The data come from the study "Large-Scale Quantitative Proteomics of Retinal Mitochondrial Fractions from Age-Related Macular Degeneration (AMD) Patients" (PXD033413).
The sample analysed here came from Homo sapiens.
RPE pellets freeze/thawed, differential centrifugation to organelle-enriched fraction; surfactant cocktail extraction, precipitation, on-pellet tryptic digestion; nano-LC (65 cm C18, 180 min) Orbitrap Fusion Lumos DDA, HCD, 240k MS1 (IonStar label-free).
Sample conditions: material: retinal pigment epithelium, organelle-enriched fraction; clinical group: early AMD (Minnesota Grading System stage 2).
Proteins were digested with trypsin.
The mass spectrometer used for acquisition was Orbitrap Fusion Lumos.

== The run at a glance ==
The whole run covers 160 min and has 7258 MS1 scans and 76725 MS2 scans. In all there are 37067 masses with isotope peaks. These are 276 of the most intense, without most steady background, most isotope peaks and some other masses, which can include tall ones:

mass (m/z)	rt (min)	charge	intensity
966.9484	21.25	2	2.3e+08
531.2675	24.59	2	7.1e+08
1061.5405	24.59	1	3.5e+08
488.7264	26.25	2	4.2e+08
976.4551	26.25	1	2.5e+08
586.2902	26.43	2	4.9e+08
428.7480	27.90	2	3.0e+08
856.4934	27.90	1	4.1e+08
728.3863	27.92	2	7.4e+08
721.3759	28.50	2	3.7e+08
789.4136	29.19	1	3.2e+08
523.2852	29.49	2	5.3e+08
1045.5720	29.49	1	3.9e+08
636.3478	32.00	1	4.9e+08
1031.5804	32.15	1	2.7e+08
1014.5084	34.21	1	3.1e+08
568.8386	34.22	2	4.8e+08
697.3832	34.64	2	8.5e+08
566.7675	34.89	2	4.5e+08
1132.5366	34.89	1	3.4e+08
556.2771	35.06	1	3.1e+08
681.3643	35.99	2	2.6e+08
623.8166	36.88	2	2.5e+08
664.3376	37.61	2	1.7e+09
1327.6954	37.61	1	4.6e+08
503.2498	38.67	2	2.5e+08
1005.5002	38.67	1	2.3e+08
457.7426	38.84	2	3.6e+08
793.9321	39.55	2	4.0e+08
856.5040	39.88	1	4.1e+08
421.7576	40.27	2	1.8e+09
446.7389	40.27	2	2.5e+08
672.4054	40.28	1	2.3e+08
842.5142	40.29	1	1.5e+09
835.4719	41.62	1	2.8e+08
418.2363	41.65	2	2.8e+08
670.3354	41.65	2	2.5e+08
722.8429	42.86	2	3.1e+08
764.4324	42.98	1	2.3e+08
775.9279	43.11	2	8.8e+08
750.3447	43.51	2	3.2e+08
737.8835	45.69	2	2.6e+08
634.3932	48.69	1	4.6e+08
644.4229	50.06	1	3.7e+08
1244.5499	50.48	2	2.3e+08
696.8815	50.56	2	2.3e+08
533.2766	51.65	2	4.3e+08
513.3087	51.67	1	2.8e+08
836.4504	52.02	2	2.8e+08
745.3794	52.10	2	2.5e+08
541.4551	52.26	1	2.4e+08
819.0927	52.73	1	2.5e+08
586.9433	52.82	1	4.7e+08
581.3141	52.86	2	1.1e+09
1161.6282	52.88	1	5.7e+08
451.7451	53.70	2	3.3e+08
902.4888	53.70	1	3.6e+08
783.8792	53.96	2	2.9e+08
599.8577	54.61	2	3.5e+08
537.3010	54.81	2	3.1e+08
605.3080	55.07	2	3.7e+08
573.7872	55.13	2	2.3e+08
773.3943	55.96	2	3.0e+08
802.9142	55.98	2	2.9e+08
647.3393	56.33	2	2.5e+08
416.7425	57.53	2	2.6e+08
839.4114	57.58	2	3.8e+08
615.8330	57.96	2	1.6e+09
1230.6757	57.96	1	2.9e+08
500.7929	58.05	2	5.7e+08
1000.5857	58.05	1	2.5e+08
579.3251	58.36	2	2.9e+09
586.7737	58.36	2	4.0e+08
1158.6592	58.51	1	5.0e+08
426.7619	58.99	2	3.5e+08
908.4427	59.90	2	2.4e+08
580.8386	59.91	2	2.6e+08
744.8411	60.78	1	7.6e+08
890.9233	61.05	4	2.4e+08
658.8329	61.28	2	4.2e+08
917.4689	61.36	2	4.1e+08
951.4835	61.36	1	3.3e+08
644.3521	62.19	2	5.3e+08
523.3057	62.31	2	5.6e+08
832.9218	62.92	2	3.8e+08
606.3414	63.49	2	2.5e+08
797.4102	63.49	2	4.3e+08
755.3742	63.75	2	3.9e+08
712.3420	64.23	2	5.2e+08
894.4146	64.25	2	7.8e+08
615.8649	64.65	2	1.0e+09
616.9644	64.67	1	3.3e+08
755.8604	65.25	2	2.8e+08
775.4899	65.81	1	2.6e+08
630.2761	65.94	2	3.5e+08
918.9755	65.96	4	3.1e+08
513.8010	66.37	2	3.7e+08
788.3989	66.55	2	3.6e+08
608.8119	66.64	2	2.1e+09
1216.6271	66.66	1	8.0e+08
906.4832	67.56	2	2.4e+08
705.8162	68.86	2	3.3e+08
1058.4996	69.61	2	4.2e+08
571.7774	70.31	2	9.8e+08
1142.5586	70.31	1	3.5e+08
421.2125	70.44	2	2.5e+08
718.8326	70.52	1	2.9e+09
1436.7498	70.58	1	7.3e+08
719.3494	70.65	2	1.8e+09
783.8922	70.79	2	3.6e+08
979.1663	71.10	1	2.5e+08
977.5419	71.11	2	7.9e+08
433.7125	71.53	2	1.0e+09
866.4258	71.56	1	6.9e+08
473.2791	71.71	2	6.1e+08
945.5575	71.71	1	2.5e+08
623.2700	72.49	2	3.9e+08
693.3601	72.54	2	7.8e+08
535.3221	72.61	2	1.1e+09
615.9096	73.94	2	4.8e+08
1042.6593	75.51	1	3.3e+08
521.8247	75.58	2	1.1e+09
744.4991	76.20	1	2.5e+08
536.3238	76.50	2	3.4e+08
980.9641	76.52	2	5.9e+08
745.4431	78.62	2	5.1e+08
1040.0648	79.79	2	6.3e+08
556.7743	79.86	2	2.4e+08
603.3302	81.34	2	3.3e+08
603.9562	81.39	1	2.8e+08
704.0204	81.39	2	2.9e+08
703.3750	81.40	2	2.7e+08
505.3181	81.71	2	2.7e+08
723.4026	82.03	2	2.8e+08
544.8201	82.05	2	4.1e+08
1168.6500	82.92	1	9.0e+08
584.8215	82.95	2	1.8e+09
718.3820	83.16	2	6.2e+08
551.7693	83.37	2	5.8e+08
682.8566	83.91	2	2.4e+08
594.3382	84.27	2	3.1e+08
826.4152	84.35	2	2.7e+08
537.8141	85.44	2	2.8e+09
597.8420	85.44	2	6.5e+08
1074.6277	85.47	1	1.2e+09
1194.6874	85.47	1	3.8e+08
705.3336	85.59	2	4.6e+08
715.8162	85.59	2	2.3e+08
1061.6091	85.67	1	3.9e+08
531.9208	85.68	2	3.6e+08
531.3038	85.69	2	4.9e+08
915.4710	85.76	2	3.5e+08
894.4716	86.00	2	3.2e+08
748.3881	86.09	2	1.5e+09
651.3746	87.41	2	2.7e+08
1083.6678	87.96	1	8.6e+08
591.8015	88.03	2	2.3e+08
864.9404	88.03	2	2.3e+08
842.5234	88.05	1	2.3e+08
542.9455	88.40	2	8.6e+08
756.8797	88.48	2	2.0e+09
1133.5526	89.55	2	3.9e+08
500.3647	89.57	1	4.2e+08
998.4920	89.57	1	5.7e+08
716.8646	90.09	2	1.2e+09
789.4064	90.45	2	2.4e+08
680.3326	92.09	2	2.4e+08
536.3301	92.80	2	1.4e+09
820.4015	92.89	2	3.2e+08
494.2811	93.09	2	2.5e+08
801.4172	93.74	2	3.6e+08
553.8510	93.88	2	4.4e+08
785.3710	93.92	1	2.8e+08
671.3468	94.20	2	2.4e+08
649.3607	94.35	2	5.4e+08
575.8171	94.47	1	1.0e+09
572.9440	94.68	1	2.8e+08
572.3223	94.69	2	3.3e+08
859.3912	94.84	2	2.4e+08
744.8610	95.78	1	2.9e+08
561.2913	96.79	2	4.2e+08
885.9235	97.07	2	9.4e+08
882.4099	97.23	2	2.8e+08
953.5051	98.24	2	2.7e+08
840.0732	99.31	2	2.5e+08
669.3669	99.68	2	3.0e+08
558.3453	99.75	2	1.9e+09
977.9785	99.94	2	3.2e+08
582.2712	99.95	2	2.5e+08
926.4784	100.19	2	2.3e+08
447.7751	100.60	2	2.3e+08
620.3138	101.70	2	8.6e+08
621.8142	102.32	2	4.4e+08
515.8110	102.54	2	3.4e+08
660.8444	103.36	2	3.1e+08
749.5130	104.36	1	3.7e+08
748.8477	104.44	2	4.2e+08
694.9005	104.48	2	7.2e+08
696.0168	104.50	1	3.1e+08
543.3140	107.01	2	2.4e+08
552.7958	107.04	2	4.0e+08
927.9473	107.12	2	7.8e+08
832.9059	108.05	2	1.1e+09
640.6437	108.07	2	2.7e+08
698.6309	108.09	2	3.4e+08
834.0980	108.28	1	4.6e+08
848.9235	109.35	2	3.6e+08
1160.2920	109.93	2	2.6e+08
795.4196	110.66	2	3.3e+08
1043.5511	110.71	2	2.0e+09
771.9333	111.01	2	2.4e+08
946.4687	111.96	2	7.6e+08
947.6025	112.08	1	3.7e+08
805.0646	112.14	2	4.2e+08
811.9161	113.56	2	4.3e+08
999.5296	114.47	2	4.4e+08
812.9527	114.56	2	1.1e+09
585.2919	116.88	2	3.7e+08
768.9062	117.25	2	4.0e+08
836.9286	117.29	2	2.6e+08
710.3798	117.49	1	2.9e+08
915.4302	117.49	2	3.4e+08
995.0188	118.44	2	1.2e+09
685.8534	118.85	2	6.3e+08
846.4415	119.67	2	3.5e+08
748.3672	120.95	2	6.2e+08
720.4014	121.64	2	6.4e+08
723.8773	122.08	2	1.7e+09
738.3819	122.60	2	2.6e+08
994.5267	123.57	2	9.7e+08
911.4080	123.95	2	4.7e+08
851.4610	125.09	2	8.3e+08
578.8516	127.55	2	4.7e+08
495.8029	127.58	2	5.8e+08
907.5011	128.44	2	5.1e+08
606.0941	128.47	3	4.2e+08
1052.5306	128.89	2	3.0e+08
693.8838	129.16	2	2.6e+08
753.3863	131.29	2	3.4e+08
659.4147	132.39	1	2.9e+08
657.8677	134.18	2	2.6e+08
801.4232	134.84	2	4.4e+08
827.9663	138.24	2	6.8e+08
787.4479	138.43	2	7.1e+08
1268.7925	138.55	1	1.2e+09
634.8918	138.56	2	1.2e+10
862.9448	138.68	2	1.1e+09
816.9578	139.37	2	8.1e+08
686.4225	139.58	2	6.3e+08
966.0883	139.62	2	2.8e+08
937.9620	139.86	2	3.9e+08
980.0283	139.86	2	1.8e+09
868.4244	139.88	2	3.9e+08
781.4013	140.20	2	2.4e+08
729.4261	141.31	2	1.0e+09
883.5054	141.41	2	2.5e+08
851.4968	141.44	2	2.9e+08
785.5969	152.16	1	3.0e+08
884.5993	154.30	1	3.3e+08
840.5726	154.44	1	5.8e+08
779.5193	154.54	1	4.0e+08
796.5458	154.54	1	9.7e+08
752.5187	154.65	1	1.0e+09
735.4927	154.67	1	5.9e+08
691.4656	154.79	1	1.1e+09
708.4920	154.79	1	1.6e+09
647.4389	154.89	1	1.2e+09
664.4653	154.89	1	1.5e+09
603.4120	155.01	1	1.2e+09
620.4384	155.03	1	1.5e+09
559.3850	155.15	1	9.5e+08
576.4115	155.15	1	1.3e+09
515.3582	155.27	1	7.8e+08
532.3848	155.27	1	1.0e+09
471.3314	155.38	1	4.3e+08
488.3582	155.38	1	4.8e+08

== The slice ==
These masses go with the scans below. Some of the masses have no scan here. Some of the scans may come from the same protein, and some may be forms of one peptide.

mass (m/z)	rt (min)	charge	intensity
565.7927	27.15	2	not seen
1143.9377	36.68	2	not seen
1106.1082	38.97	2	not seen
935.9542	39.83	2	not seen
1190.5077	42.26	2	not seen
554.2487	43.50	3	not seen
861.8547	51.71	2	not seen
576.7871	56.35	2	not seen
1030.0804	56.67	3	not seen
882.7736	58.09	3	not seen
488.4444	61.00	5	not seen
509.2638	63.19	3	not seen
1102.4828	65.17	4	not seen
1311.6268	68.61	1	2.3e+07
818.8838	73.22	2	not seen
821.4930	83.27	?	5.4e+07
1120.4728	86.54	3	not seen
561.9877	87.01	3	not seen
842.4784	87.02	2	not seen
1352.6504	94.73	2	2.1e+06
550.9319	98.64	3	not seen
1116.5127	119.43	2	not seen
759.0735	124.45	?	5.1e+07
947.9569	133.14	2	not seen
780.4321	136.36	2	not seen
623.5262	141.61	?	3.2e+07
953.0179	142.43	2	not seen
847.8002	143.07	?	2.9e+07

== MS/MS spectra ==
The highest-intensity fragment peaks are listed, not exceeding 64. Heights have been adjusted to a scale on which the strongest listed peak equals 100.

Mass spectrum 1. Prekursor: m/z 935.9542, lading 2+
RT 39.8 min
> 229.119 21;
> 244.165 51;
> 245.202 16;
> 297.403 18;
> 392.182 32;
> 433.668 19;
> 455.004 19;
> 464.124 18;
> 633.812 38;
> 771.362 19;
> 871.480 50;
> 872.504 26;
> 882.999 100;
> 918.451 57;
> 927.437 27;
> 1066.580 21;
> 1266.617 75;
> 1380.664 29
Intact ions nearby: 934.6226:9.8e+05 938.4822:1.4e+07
Sequence: DLYVNPNHQTSLGQER
How sure: 0.90
From: Brefeldin A-inhibited guanine nucleotide-exchange protein 2 (ARFGEF2, Q9Y6D5)
What each peak is: 229.119: b2, 392.182: b3, 633.812: y11^2+, 927.437: prec-NH3^2+, 1266.617: y11, 1380.664: y12

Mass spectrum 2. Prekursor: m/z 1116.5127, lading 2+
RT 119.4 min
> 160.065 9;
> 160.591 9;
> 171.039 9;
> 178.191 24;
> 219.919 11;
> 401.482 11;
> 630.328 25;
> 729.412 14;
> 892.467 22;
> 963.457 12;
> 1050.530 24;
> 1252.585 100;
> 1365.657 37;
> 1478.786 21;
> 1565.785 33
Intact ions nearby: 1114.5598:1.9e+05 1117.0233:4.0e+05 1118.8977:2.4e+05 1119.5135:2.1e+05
Sequence: GEMDSFSLISDSAYVAQNAAR
How sure: 0.90
From: Activating signal cointegrator 1 complex subunit 3 (ASCC3, Q8N3C0)
What each peak is: 630.328: y6, 729.412: y7, 892.467: y8, 1050.530: y10, 1252.585: y12, 1365.657: y13, 1478.786: y14, 1565.785: y15

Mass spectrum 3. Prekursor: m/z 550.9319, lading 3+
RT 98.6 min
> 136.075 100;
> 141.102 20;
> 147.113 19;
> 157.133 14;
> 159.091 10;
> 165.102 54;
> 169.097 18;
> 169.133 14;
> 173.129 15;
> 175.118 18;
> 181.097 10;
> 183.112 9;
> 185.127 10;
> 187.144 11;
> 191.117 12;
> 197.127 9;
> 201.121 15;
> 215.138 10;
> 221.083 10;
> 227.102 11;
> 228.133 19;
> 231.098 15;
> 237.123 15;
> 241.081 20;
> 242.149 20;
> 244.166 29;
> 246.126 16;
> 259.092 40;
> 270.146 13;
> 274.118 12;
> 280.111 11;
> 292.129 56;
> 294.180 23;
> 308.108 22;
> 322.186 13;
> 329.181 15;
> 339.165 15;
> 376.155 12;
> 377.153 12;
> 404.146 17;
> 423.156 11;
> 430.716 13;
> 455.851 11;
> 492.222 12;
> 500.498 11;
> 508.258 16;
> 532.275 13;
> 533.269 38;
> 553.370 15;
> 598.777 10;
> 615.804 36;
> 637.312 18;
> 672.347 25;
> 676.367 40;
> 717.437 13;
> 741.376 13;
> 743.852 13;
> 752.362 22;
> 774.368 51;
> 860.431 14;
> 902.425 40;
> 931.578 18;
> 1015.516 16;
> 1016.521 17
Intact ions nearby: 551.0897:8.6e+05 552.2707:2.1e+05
Sequence: FC(+57.02)LNTLQHEWFR
How sure: 0.99
From: KN motif and ankyrin repeat domain-containing protein 1 (KANK1, Q14678)
What each peak is: 159.091: imm W, 175.118: y1, 246.126: y3-NH3^2+, 280.111: a2, 308.108: b2, 322.186: y2, 329.181: int LNT, 508.258: y3, 615.804: y9^2+, 637.312: y4, 672.347: y10^2+, 743.852: y11-NH3^2+, 752.362: y11^2+, 774.368: y5, 902.425: y6, 1015.516: y7, 1016.521: y7 isotope

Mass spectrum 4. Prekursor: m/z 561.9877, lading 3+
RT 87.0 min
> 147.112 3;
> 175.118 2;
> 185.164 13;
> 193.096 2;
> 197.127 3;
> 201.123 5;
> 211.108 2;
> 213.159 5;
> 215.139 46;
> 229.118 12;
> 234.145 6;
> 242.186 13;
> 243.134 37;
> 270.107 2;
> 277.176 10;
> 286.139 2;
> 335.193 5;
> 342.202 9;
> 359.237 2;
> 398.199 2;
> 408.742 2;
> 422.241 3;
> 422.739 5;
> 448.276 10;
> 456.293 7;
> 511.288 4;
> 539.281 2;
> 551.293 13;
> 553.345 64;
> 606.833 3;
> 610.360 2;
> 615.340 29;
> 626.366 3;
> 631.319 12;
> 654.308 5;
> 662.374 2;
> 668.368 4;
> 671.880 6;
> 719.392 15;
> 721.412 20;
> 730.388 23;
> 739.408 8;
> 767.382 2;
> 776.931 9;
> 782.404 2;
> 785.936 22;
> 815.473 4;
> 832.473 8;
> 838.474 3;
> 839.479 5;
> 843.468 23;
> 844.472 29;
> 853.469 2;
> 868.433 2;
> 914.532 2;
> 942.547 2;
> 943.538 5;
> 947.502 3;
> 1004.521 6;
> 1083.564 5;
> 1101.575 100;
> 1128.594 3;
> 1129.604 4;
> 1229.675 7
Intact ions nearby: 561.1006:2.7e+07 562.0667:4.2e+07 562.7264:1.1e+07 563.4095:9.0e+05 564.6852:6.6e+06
Sequence: IEVIKPGDLGVDLTSK
How sure: 0.99
From: Electron transfer flavoprotein subunit beta (ETFB, P38117)
What each peak is: 147.112: y1, 185.164: int VI-CO, 201.123: int EV-CO, 211.108: int EV-H2O, 213.159: int VI, 215.139: a2, 229.118: int EV, 234.145: y2, 242.186: int IK, 243.134: b2, 270.107: int PGD, 286.139: int GDL, 335.193: y3, 342.202: b3, 448.276: y4, 539.281: int PGDLGV, 551.293: y11^2+, 606.833: y12-NH3^2+, 615.340: y12^2+, 662.374: y6, 671.880: y13^2+, 719.392: y7, 721.412: y14^2+, 776.931: y15-H2O^2+, 785.936: y15^2+, 832.473: y8, 947.502: y9, 1004.521: y10, 1083.564: y11-H2O, 1101.575: y11, 1229.675: y12

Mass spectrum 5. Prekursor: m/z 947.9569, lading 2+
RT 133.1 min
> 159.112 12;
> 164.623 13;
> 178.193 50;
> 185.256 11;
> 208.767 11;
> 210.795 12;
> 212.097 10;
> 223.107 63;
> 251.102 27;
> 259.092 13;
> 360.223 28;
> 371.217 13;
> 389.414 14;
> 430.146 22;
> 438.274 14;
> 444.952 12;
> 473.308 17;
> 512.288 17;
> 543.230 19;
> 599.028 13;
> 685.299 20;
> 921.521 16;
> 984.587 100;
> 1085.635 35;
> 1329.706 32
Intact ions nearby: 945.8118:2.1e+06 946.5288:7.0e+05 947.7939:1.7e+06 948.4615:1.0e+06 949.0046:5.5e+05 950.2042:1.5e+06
Sequence: SYEGEEDTPMGLLLGGVK
How sure: 0.90
From: Ubiquitin carboxyl-terminal hydrolase 47 (USP47, Q96K76)
What each peak is: 223.107: a2, 251.102: b2, 259.092: int EE, 360.223: y4, 473.308: y5, 512.288: int PMGLL, 984.587: y10, 1085.635: y11, 1329.706: y13

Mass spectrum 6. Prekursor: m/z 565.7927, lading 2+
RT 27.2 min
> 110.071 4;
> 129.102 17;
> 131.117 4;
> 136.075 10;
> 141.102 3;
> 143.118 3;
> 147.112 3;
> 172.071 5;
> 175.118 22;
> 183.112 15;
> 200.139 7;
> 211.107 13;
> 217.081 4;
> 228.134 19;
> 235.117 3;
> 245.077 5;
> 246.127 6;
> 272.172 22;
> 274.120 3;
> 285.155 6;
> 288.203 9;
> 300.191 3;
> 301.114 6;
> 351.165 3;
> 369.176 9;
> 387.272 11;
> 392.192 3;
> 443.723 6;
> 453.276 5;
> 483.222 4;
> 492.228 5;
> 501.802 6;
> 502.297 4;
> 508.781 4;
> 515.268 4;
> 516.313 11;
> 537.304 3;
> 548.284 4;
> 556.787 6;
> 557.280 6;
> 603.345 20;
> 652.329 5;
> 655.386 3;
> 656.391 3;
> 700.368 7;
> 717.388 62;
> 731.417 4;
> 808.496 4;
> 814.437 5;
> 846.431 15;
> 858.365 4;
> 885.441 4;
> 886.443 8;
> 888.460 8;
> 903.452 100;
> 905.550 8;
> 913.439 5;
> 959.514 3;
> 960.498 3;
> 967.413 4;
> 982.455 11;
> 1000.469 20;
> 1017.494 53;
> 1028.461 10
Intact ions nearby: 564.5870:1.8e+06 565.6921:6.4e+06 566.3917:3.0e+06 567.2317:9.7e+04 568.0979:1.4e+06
Sequence: INGENSEVIR
How sure: 0.99
From: Low-density lipoprotein receptor-related protein 2 (LRP2, P98164)
What each peak is: 172.071: int NG, 175.118: y1, 200.139: a2, 211.107: b2-NH3, 217.081: int SE, 228.134: b2, 285.155: b3, 288.203: y2, 301.114: int NGE, 387.272: y3, 516.313: y4, 556.787: prec-H2O^2+, 557.280: prec-NH3^2+, 603.345: y5, 700.368: y6-NH3, 717.388: y6, 846.431: y7, 885.441: y8-H2O, 903.452: y8, 1000.469: y9-NH3, 1017.494: y9

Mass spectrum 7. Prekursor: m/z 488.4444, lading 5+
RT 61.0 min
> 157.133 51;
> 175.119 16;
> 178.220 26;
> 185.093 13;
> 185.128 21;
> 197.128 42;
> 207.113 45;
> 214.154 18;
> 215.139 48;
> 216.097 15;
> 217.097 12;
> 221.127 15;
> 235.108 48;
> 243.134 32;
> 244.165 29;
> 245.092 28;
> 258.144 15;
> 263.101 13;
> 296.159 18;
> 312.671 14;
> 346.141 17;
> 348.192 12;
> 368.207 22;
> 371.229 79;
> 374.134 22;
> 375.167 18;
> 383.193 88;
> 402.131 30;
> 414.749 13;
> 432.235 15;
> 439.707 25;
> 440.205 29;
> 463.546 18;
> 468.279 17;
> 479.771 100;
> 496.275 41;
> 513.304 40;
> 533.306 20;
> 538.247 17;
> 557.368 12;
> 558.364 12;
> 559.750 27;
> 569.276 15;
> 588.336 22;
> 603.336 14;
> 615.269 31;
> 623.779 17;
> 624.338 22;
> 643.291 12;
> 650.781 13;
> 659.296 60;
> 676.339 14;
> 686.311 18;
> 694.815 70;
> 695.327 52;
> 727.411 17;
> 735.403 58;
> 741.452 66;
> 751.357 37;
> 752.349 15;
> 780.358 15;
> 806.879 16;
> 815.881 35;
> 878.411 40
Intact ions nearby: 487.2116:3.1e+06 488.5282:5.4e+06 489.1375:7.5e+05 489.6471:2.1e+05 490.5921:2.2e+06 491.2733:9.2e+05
Sequence: PGLDLQAIELAAQSNHHC(+57.02)HAQK
How sure: 0.99
From: Proton-coupled zinc antiporter SLC30A2 (SLC30A2, Q9BRI3)
What each peak is: 258.144: y2-NH3, 383.193: b4, 463.546: y12^3+, 468.279: a5, 496.275: b5, 559.750: y9^2+, 615.269: y10-NH3^2+, 623.779: y10^2+, 624.338: b6, 650.781: y11-NH3^2+, 659.296: y11^2+, 694.815: y12^2+, 751.357: y13^2+, 780.358: y6, 806.879: y14-H2O^2+, 815.881: y14^2+

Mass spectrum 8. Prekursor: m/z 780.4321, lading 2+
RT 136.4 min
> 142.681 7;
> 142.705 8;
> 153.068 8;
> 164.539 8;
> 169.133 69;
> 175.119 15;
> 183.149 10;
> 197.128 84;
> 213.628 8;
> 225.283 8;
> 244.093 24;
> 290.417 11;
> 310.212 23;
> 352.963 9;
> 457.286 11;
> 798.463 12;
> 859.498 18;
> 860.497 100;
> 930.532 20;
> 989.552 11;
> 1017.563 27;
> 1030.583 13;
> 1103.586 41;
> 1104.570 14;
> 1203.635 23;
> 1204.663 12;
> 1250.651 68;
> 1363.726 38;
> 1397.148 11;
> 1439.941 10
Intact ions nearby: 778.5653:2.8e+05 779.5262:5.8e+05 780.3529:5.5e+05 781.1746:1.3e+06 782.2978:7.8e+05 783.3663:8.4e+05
Sequence: PVIFNEPLSFLQR
How sure: 0.99
From: Oxysterol-binding protein-related protein 1 (OSBPL1A, Q9BXW6)
What each peak is: 169.133: a2, 175.119: y1, 197.128: b2, 244.093: int NE, 310.212: b3, 860.497: y7, 1103.586: y9, 1250.651: y10, 1363.726: y11

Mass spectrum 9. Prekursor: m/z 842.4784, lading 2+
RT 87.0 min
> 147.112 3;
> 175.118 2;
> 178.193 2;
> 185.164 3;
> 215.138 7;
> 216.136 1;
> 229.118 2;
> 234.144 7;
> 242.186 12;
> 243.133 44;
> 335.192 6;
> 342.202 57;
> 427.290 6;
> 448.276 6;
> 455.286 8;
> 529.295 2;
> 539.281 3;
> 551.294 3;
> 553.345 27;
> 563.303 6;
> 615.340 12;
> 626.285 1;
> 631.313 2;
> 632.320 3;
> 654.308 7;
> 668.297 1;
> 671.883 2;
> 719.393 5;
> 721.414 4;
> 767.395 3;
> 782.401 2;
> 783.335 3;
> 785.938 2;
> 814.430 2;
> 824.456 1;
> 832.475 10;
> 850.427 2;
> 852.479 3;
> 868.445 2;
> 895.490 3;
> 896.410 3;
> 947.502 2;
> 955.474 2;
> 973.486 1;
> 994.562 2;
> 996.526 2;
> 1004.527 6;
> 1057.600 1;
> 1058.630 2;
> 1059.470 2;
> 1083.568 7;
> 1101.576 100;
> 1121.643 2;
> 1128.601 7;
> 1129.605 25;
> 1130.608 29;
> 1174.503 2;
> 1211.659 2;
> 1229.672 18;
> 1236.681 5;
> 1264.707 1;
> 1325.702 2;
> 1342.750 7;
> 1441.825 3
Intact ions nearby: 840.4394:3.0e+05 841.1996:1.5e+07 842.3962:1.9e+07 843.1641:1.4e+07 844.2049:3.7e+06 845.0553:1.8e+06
The same neutral mass as scan 4, at another charge and at about the same time. Recurring here: that scan's y10, y11, y11^2+, y12, y12^2+, y13^2+, y14^2+ and y15^2+.
Sequence: IEVIKPGDLGVDLTSK
How sure: 0.99
From: Electron transfer flavoprotein subunit beta (ETFB, P38117)
What each peak is: 147.112: y1, 215.138: a2, 216.136: y2-H2O, 229.118: int EV, 234.144: y2, 242.186: int IK, 243.133: b2, 335.192: y3, 342.202: b3, 427.290: a4, 448.276: y4, 455.286: b4, 539.281: int PGDLGV, 551.294: y11^2+, 563.303: y5, 615.340: y12^2+, 671.883: y13^2+, 719.393: y7, 721.414: y14^2+, 785.938: y15^2+, 832.475: y8, 852.479: b8, 947.502: y9, 1004.527: y10, 1083.568: y11-H2O, 1101.576: y11, 1211.659: y12-H2O, 1229.672: y12, 1236.681: b12, 1342.750: y13, 1441.825: y14

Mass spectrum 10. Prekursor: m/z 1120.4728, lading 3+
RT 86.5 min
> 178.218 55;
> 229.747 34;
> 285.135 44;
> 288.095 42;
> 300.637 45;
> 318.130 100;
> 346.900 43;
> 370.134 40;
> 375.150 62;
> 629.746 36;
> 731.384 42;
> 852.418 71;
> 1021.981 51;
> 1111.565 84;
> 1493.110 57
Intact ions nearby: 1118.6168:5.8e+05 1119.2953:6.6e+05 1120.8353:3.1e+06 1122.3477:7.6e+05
Sequence: FHFHTVTIQIEDYSEDMKDC(+57.02)QAC(+57.02)QGPSD with an M+1 precursor
How sure: 0.60
From: Proton-coupled zinc antiporter SLC30A2 (SLC30A2, Q9BRI3), if the peptide is right
What each peak is: 285.135: b2, 318.130: y3, 375.150: y4, 852.418: b7-H2O, 1111.565: b9

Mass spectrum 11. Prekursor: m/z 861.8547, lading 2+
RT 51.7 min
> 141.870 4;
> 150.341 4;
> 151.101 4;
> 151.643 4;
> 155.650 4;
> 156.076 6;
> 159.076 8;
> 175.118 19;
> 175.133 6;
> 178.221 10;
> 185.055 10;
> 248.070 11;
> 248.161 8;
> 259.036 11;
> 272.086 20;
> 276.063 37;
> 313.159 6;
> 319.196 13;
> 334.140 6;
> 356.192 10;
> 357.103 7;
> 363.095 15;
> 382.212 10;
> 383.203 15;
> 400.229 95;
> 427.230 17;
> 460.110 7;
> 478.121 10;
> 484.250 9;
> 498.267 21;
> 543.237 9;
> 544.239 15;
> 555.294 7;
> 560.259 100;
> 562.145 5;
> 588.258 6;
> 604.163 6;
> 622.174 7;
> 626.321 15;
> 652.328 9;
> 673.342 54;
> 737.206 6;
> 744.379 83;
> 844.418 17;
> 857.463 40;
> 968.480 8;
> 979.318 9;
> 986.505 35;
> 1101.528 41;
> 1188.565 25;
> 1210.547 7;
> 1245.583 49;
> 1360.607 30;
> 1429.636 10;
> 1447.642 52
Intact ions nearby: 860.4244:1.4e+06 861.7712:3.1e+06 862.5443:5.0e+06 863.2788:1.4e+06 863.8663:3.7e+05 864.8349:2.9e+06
Sequence: DC(+57.02)SDGSDELALC(+57.02)PQR
How sure: 0.99
From: Low-density lipoprotein receptor-related protein 2 (LRP2, P98164)
What each peak is: 175.118: y1, 248.070: a2, 276.063: b2, 363.095: b3, 383.203: y3-NH3, 400.229: y3, 460.110: b4-H2O, 478.121: b4, 543.237: y4-NH3, 560.259: y4, 604.163: b6-H2O, 622.174: b6, 673.342: y5, 737.206: b7, 744.379: y6, 857.463: y7, 979.318: b9, 986.505: y8, 1101.528: y9, 1188.565: y10, 1245.583: y11, 1360.607: y12, 1429.636: y13-H2O, 1447.642: y13

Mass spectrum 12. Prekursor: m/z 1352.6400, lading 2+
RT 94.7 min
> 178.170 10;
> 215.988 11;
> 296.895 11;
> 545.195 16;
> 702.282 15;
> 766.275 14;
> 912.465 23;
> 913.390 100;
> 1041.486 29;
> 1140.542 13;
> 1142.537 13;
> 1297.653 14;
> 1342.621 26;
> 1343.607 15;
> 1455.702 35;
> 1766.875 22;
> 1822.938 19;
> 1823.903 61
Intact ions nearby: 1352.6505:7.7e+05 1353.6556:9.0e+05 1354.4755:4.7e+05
Sequence: GYENGNFVGPTIISN(+0.98)VKPNMTC(+57.02)YK
How sure: 0.90
From: Methylmalonate-semialdehyde/malonate-semialdehyde dehydrogenase [acylating], mitochondrial (ALDH6A1, Q02252)
What each peak is: 702.282: y5, 912.465: y16^2+, 913.390: y7, 1041.486: y8, 1140.542: y9, 1342.621: y11, 1455.702: y12, 1766.875: y15, 1823.903: y16

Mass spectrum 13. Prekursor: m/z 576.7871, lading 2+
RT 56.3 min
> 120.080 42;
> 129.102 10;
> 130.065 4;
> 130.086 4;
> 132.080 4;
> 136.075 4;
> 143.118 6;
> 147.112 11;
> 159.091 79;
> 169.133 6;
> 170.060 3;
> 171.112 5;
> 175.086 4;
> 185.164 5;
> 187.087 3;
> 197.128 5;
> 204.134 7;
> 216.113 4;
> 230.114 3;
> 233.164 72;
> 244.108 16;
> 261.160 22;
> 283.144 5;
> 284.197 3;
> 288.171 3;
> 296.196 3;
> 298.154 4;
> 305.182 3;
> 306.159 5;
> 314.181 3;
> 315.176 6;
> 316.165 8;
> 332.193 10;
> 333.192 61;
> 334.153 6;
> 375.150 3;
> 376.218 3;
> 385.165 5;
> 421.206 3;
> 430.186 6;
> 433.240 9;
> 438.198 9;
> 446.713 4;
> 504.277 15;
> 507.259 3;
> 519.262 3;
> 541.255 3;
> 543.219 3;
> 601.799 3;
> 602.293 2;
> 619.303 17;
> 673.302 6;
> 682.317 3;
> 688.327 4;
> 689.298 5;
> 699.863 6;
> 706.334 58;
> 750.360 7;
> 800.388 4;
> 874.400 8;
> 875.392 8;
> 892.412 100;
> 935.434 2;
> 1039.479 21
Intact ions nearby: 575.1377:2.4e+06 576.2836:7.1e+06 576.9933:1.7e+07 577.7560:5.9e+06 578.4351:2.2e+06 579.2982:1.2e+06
Sequence: IFWSDATQGK
How sure: 0.99
From: Low-density lipoprotein receptor-related protein 2 (LRP2, P98164)
What each peak is: 120.080: imm F, 129.102: y1-H2O, 130.086: y1-NH3, 147.112: y1, 159.091: imm W, 204.134: y2, 230.114: int TQ, 233.164: a2, 261.160: b2, 306.159: int FW-CO, 314.181: y3-H2O, 332.193: y3, 334.153: int FW, 375.150: int SDAT, 433.240: y4, 438.198: y8-NH3^2+, 446.713: y8^2+, 504.277: y5, 619.303: y6, 688.327: y7-H2O, 706.334: y7, 874.400: y8-H2O, 875.392: y8-NH3, 892.412: y8, 1039.479: y9

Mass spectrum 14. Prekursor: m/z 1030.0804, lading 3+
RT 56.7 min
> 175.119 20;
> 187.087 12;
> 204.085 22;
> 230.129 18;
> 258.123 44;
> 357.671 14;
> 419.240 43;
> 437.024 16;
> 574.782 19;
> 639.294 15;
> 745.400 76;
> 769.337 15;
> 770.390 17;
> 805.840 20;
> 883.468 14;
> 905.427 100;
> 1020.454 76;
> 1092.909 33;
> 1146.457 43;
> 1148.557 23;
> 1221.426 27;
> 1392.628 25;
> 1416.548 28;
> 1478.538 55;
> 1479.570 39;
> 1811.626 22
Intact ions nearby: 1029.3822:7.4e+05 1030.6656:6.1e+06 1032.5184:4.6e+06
Sequence: AWLC(+57.02)DRDNDC(+57.02)GDMSDEKDC(+57.02)PTQPFR
How sure: 0.90
From: Low-density lipoprotein receptor-related protein 2 (LRP2, P98164)
What each peak is: 175.119: y1, 230.129: a2, 258.123: b2, 419.240: y3, 574.782: y9^2+, 639.294: y10^2+, 745.400: y6, 805.840: y13^2+, 905.427: y7, 1020.454: y8, 1146.457: b9, 1148.557: y9, 1392.628: y11, 1478.538: b12, 1811.626: b15

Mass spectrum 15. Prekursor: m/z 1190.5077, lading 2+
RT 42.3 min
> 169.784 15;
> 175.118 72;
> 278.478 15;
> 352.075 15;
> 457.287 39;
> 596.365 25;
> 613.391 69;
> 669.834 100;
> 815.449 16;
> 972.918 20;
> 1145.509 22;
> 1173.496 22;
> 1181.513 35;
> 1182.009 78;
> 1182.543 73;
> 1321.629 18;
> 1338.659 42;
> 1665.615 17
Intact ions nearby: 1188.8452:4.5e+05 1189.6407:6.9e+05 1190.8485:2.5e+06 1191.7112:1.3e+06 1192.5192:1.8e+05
Sequence: GSYEC(+57.02)VC(+57.02)ADGFTSMSDRPGKR
How sure: 0.90
From: Low-density lipoprotein receptor-related protein 2 (LRP2, P98164)
What each peak is: 175.118: y1, 457.287: y4, 596.365: y5-NH3, 613.391: y5, 669.834: y12^2+, 815.449: y7, 1181.513: prec-H2O^2+, 1182.009: prec-H2O^2+ isotope, 1321.629: y12-NH3, 1338.659: y12

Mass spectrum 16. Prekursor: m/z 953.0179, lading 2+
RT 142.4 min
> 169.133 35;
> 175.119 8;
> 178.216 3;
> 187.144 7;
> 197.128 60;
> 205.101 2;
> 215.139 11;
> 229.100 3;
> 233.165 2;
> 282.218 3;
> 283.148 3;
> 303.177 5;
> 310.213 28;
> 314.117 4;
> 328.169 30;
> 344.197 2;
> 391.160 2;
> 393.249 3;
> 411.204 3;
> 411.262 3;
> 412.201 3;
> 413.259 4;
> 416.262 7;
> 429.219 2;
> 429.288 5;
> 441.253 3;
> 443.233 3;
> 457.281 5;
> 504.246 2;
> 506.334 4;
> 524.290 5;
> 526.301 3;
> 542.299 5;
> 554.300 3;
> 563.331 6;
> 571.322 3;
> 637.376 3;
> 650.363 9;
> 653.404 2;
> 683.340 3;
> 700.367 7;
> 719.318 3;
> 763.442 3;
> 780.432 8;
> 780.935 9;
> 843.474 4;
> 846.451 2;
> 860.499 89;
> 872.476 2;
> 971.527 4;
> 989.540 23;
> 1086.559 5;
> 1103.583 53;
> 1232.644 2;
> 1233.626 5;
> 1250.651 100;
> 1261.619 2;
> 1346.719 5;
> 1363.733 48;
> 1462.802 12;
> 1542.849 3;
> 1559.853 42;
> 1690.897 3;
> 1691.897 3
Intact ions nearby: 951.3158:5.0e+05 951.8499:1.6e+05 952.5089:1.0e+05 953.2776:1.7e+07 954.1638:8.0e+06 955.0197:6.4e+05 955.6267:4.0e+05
Against scan 8, the neutral mass is about 345.17 Da heavier. Recurring here: scan 8's y1, y7, y9, y10 and y11. Shifted by that mass: that scan's b2 to 542.299 (b5 here).
Sequence: ITMPVIFNEPLSFLQR
How sure: 0.99
From: Oxysterol-binding protein-related protein 1 (OSBPL1A, Q9BXW6)
What each peak is: 175.119: y1, 187.144: a2, 197.128: b2-H2O, 215.139: b2, 229.100: int MP, 303.177: y2, 310.213: int PVI, 328.169: b3-H2O, 391.160: int FNE, 416.262: y3, 429.219: int TMPV, 441.253: int MPVI, 443.233: b4, 457.281: int PVIF, 504.246: int IFNE, 524.290: b5-H2O, 542.299: b5, 563.331: y4, 571.322: int PVIFN, 637.376: b6-H2O, 650.363: y5, 700.367: int PVIFNE, 763.442: y6, 780.432: y13^2+, 780.935: y13^2+ isotope, 843.474: y7-NH3, 860.499: y7, 971.527: y8-H2O, 989.540: y8, 1086.559: y9-NH3, 1103.583: y9, 1232.644: y10-H2O, 1233.626: y10-NH3, 1250.651: y10, 1346.719: y11-NH3, 1363.733: y11, 1462.802: y12, 1559.853: y13, 1690.897: y14, 1691.897: y14 isotope

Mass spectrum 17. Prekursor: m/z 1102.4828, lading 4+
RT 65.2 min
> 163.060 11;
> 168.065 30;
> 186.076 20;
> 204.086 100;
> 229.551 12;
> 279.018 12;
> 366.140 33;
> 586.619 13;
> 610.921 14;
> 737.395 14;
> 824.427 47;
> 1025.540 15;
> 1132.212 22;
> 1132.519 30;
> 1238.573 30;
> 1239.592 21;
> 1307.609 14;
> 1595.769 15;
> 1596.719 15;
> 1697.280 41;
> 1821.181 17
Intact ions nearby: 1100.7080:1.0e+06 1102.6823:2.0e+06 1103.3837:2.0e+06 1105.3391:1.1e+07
Sequence: unassigned

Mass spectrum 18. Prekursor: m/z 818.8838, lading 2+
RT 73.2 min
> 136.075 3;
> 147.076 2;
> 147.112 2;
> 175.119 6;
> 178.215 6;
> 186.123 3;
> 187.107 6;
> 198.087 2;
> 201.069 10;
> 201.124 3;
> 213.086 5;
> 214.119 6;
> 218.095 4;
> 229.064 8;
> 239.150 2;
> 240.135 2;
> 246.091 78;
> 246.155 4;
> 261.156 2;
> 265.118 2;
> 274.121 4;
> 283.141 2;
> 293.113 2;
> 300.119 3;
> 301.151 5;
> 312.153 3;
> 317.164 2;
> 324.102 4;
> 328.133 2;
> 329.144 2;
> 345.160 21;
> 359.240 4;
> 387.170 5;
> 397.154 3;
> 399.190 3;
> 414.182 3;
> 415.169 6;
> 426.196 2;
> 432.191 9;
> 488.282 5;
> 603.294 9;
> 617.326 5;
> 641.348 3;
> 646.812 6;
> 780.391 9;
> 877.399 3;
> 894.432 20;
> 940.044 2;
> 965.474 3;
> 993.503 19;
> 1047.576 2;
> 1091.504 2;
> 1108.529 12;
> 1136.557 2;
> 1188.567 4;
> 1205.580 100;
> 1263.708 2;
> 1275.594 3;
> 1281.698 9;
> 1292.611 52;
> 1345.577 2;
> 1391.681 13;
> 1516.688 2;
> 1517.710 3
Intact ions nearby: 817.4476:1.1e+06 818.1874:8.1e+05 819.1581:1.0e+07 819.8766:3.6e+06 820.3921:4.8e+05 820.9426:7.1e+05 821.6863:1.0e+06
Sequence: MNVSPDVNYEELAR
How sure: 0.99
From: 26S proteasome regulatory subunit 6A (PSMC3, P17980)
What each peak is: 136.075: imm Y, 175.119: y1, 186.123: int NV-CO, 187.107: int VS, 213.086: int PD, 214.119: int NV, 218.095: a2, 229.064: b2-NH3, 246.091: b2, 246.155: y2, 265.118: int YE-CO, 283.141: int NVS-H2O, 293.113: int YE, 300.119: int SPD, 301.151: int NVS, 312.153: int PDV, 317.164: a3, 328.133: b3-NH3, 329.144: int DVN, 345.160: b3, 359.240: y3, 399.190: int VSPD, 414.182: b4-H2O, 415.169: b4-NH3, 426.196: int PDVN, 432.191: b4, 488.282: y4, 603.294: y10^2+, 617.326: y5, 646.812: y11^2+, 780.391: y6, 877.399: y7-NH3, 894.432: y7, 993.503: y8, 1091.504: y9-NH3, 1108.529: y9, 1205.580: y10, 1275.594: y11-NH3, 1292.611: y11, 1391.681: y12

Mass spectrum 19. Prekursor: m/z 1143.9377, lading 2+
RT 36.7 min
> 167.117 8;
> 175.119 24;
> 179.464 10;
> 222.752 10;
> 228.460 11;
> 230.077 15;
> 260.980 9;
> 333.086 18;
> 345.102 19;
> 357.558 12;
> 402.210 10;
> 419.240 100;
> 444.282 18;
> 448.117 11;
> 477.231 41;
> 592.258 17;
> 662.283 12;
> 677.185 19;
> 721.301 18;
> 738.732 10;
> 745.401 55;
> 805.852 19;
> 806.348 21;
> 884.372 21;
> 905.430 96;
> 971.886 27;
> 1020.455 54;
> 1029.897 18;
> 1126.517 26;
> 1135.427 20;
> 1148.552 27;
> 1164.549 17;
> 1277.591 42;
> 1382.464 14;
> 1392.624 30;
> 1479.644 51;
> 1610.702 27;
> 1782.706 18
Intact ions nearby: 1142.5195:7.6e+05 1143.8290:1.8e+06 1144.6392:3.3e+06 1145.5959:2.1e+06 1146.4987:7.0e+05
Relative to scan 14, the neutral mass is about 801.36 Da lighter. Recurring here: that scan's y1, y3, y6, y7, y8, y9, y11 and y13^2+. Moved by the same mass: that scan's b9 to 345.102 (b3 here), b12 to 677.185 (b6 here).
Sequence: DNDC(+57.02)GDMSDEKDC(+57.02)PTQPFR
How sure: 0.99
From: Low-density lipoprotein receptor-related protein 2 (LRP2, P98164)
What each peak is: 175.119: y1, 230.077: b2, 333.086: int DC(+57.02)G, 345.102: b3, 402.210: y3-NH3, 419.240: y3, 677.185: b6, 745.401: y6, 805.852: y13^2+, 806.348: y13^2+ isotope, 905.430: y7, 971.886: y16^2+, 1020.455: y8, 1135.427: prec-NH3^2+, 1148.552: y9, 1277.591: y10, 1382.464: b12, 1392.624: y11, 1479.644: y12, 1610.702: y13

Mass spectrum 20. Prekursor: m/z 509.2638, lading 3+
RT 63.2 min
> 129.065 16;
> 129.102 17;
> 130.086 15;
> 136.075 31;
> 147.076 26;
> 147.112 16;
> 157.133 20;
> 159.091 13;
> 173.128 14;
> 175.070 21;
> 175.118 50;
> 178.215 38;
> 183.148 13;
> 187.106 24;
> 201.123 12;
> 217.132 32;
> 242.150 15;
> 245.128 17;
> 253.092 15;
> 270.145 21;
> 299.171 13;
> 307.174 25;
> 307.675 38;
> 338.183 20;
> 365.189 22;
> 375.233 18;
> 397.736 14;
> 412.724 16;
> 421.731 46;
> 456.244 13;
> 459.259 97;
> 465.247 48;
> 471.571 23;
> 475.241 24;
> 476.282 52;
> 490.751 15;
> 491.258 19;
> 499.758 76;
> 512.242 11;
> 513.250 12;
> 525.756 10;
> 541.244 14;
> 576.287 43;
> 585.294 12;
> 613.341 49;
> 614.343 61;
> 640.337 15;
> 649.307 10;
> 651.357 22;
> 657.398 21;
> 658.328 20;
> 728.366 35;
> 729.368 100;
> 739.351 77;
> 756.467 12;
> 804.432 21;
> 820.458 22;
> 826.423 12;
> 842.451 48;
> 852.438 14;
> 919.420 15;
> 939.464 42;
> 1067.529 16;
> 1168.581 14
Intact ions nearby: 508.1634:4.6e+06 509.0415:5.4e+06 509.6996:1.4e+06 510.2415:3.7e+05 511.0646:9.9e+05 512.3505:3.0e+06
Sequence: LPFTQSIYTHYR
How sure: 0.99
From: Trafficking protein particle complex subunit 14 (TRAPPC14, Q8WVR3)
What each peak is: 136.075: imm Y, 175.118: y1, 183.148: a2, 338.183: y2, 459.259: b4, 471.571: y11^3+, 475.241: y3, 525.756: y8-NH3^2+, 576.287: y4, 658.328: y10^2+, 739.351: y5, 852.438: y6, 939.464: y7, 1067.529: y8, 1168.581: y9

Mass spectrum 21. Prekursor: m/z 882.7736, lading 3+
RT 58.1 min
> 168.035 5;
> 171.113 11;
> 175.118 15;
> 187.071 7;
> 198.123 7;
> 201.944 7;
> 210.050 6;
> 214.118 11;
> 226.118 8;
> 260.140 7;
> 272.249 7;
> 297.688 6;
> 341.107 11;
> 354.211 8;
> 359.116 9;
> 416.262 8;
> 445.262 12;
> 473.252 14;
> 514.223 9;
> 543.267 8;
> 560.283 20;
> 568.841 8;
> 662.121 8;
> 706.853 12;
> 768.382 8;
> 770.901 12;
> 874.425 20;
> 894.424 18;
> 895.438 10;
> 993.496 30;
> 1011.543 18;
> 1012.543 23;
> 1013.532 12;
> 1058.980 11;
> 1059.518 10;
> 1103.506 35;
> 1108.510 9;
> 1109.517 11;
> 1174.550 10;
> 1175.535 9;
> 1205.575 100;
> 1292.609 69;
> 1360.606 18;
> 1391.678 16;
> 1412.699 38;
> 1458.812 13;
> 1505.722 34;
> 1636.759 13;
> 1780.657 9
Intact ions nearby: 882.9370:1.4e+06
Relative to scan 18, this peptide measures about 1009.55 Da heavier. The peaks in common include that scan's y1, y7, y8, y10, y11 and y12.
Sequence: IM(+15.99)QIHSRKMNVSPDVNYEELAR
How sure: 0.60
Other possibilities: IMQIHSRKM(+15.99)NVSPDVNYEELAR 0.30
These differ only in where the modification sits.
From: 26S proteasome regulatory subunit 6A (PSMC3, P17980)
What each peak is for the first candidate: 175.118: y1, 214.118: int NV, 260.140: int KM, 473.252: int KMNV, 874.425: y15-NH3^2+, 894.424: y7, 993.496: y8, 1205.575: y10, 1292.609: y11, 1391.678: y12, 1505.722: y13, 1636.759: y14

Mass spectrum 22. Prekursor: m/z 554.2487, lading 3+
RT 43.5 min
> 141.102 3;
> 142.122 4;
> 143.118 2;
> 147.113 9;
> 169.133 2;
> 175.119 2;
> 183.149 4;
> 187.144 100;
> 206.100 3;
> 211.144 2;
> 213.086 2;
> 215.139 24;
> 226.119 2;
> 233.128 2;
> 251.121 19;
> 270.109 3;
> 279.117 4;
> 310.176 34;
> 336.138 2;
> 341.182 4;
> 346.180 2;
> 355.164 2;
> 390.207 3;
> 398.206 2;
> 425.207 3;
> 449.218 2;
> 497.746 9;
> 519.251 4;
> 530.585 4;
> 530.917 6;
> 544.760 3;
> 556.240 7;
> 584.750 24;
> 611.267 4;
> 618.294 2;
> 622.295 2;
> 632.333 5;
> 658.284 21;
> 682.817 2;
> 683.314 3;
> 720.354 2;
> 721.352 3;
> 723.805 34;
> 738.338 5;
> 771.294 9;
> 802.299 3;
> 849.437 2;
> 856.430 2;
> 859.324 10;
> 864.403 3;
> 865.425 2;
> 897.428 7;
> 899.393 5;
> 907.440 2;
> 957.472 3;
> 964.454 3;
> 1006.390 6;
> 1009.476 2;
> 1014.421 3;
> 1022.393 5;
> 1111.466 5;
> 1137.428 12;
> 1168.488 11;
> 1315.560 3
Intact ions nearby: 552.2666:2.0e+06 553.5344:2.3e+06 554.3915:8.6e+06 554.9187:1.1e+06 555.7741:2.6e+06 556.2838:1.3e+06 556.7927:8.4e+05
Sequence: TIMFGPDKC(+57.02)GEDYK
How sure: 0.99
From: Calnexin (CANX, P27824)
What each peak is: 147.113: y1, 187.144: a2, 213.086: int PD, 215.139: b2, 251.121: int MF-CO, 270.109: int GPD, 279.117: int MF, 310.176: y2, 336.138: int MFG, 341.182: int PDK, 346.180: b3, 398.206: int GPDK, 425.207: y3, 556.240: y9^2+, 584.750: y10^2+, 611.267: y5, 658.284: y11^2+, 723.805: y12^2+, 771.294: y6, 899.393: y7, 1014.421: y8, 1111.466: y9, 1168.488: y10, 1315.560: y11

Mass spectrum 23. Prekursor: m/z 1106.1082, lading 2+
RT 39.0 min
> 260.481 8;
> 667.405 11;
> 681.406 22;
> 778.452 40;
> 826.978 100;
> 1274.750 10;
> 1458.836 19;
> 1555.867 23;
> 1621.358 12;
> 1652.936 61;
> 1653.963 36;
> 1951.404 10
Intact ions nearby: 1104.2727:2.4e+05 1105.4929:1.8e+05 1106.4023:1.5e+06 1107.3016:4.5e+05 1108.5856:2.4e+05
Sequence: ESVAATPPPSPSLPAKPKPPSR
How sure: 0.60
From: Low-density lipoprotein receptor-related protein 2 (LRP2, P98164), if the peptide is right
What each peak is: 681.406: y6, 778.452: y15^2+, 826.978: y16^2+, 1274.750: y12, 1458.836: y14, 1555.867: y15, 1652.936: y16

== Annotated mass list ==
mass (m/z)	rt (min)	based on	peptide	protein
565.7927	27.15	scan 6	INGENSEVIR	LRP2
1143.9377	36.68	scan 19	DNDC(+57.02)GDMSDEKDC(+57.02)PTQPFR	LRP2
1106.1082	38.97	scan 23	ESVAATPPPSPSLPAKPKPPSR (uncertain)	LRP2, if the peptide is right
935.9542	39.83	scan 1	DLYVNPNHQTSLGQER	ARFGEF2
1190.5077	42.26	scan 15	GSYEC(+57.02)VC(+57.02)ADGFTSMSDRPGKR	LRP2
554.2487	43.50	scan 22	TIMFGPDKC(+57.02)GEDYK	CANX
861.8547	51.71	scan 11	DC(+57.02)SDGSDELALC(+57.02)PQR	LRP2
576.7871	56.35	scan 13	IFWSDATQGK	LRP2
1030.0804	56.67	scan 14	AWLC(+57.02)DRDNDC(+57.02)GDMSDEKDC(+57.02)PTQPFR	LRP2
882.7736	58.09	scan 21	IM(+15.99)QIHSRKMNVSPDVNYEELAR (site uncertain)	PSMC3
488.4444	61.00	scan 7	PGLDLQAIELAAQSNHHC(+57.02)HAQK	SLC30A2
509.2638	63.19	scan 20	LPFTQSIYTHYR	TRAPPC14
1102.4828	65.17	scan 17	unknown	-
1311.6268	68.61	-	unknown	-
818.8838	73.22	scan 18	MNVSPDVNYEELAR	PSMC3
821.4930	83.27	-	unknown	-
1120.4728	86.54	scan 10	FHFHTVTIQIEDYSEDMKDC(+57.02)QAC(+57.02)QGPSD with an M+1 precursor (uncertain)	SLC30A2, if the peptide is right
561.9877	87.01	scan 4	IEVIKPGDLGVDLTSK	ETFB
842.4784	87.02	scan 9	IEVIKPGDLGVDLTSK	ETFB
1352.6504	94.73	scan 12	GYENGNFVGPTIISN(+0.98)VKPNMTC(+57.02)YK	ALDH6A1
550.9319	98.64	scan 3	FC(+57.02)LNTLQHEWFR	KANK1
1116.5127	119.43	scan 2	GEMDSFSLISDSAYVAQNAAR	ASCC3
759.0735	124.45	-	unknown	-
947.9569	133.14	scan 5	SYEGEEDTPMGLLLGGVK	USP47
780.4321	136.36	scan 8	PVIFNEPLSFLQR	OSBPL1A
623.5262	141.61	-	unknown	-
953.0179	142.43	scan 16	ITMPVIFNEPLSFLQR	OSBPL1A
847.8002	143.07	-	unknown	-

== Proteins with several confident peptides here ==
- Scans 6, 11, 13, 14, 15 and 19: 6 peptides of Low-density lipoprotein receptor-related protein 2 (LRP2, P98164). These scans cover residues 1287-1311, 1480-1489, 2263-2272, 3537-3551 and 4026-4046 of its 4655 residues. Scan 23 may belong here too.
- Scans 8 and 16: 2 peptides of Oxysterol-binding protein-related protein 1 (OSBPL1A, Q9BXW6). These scans cover residues 564-579 of its 950 residues.
- Scans 18 and 21: 2 peptides of 26S proteasome regulatory subunit 6A (PSMC3, P17980). These scans cover residues 365-386 of its 439 residues.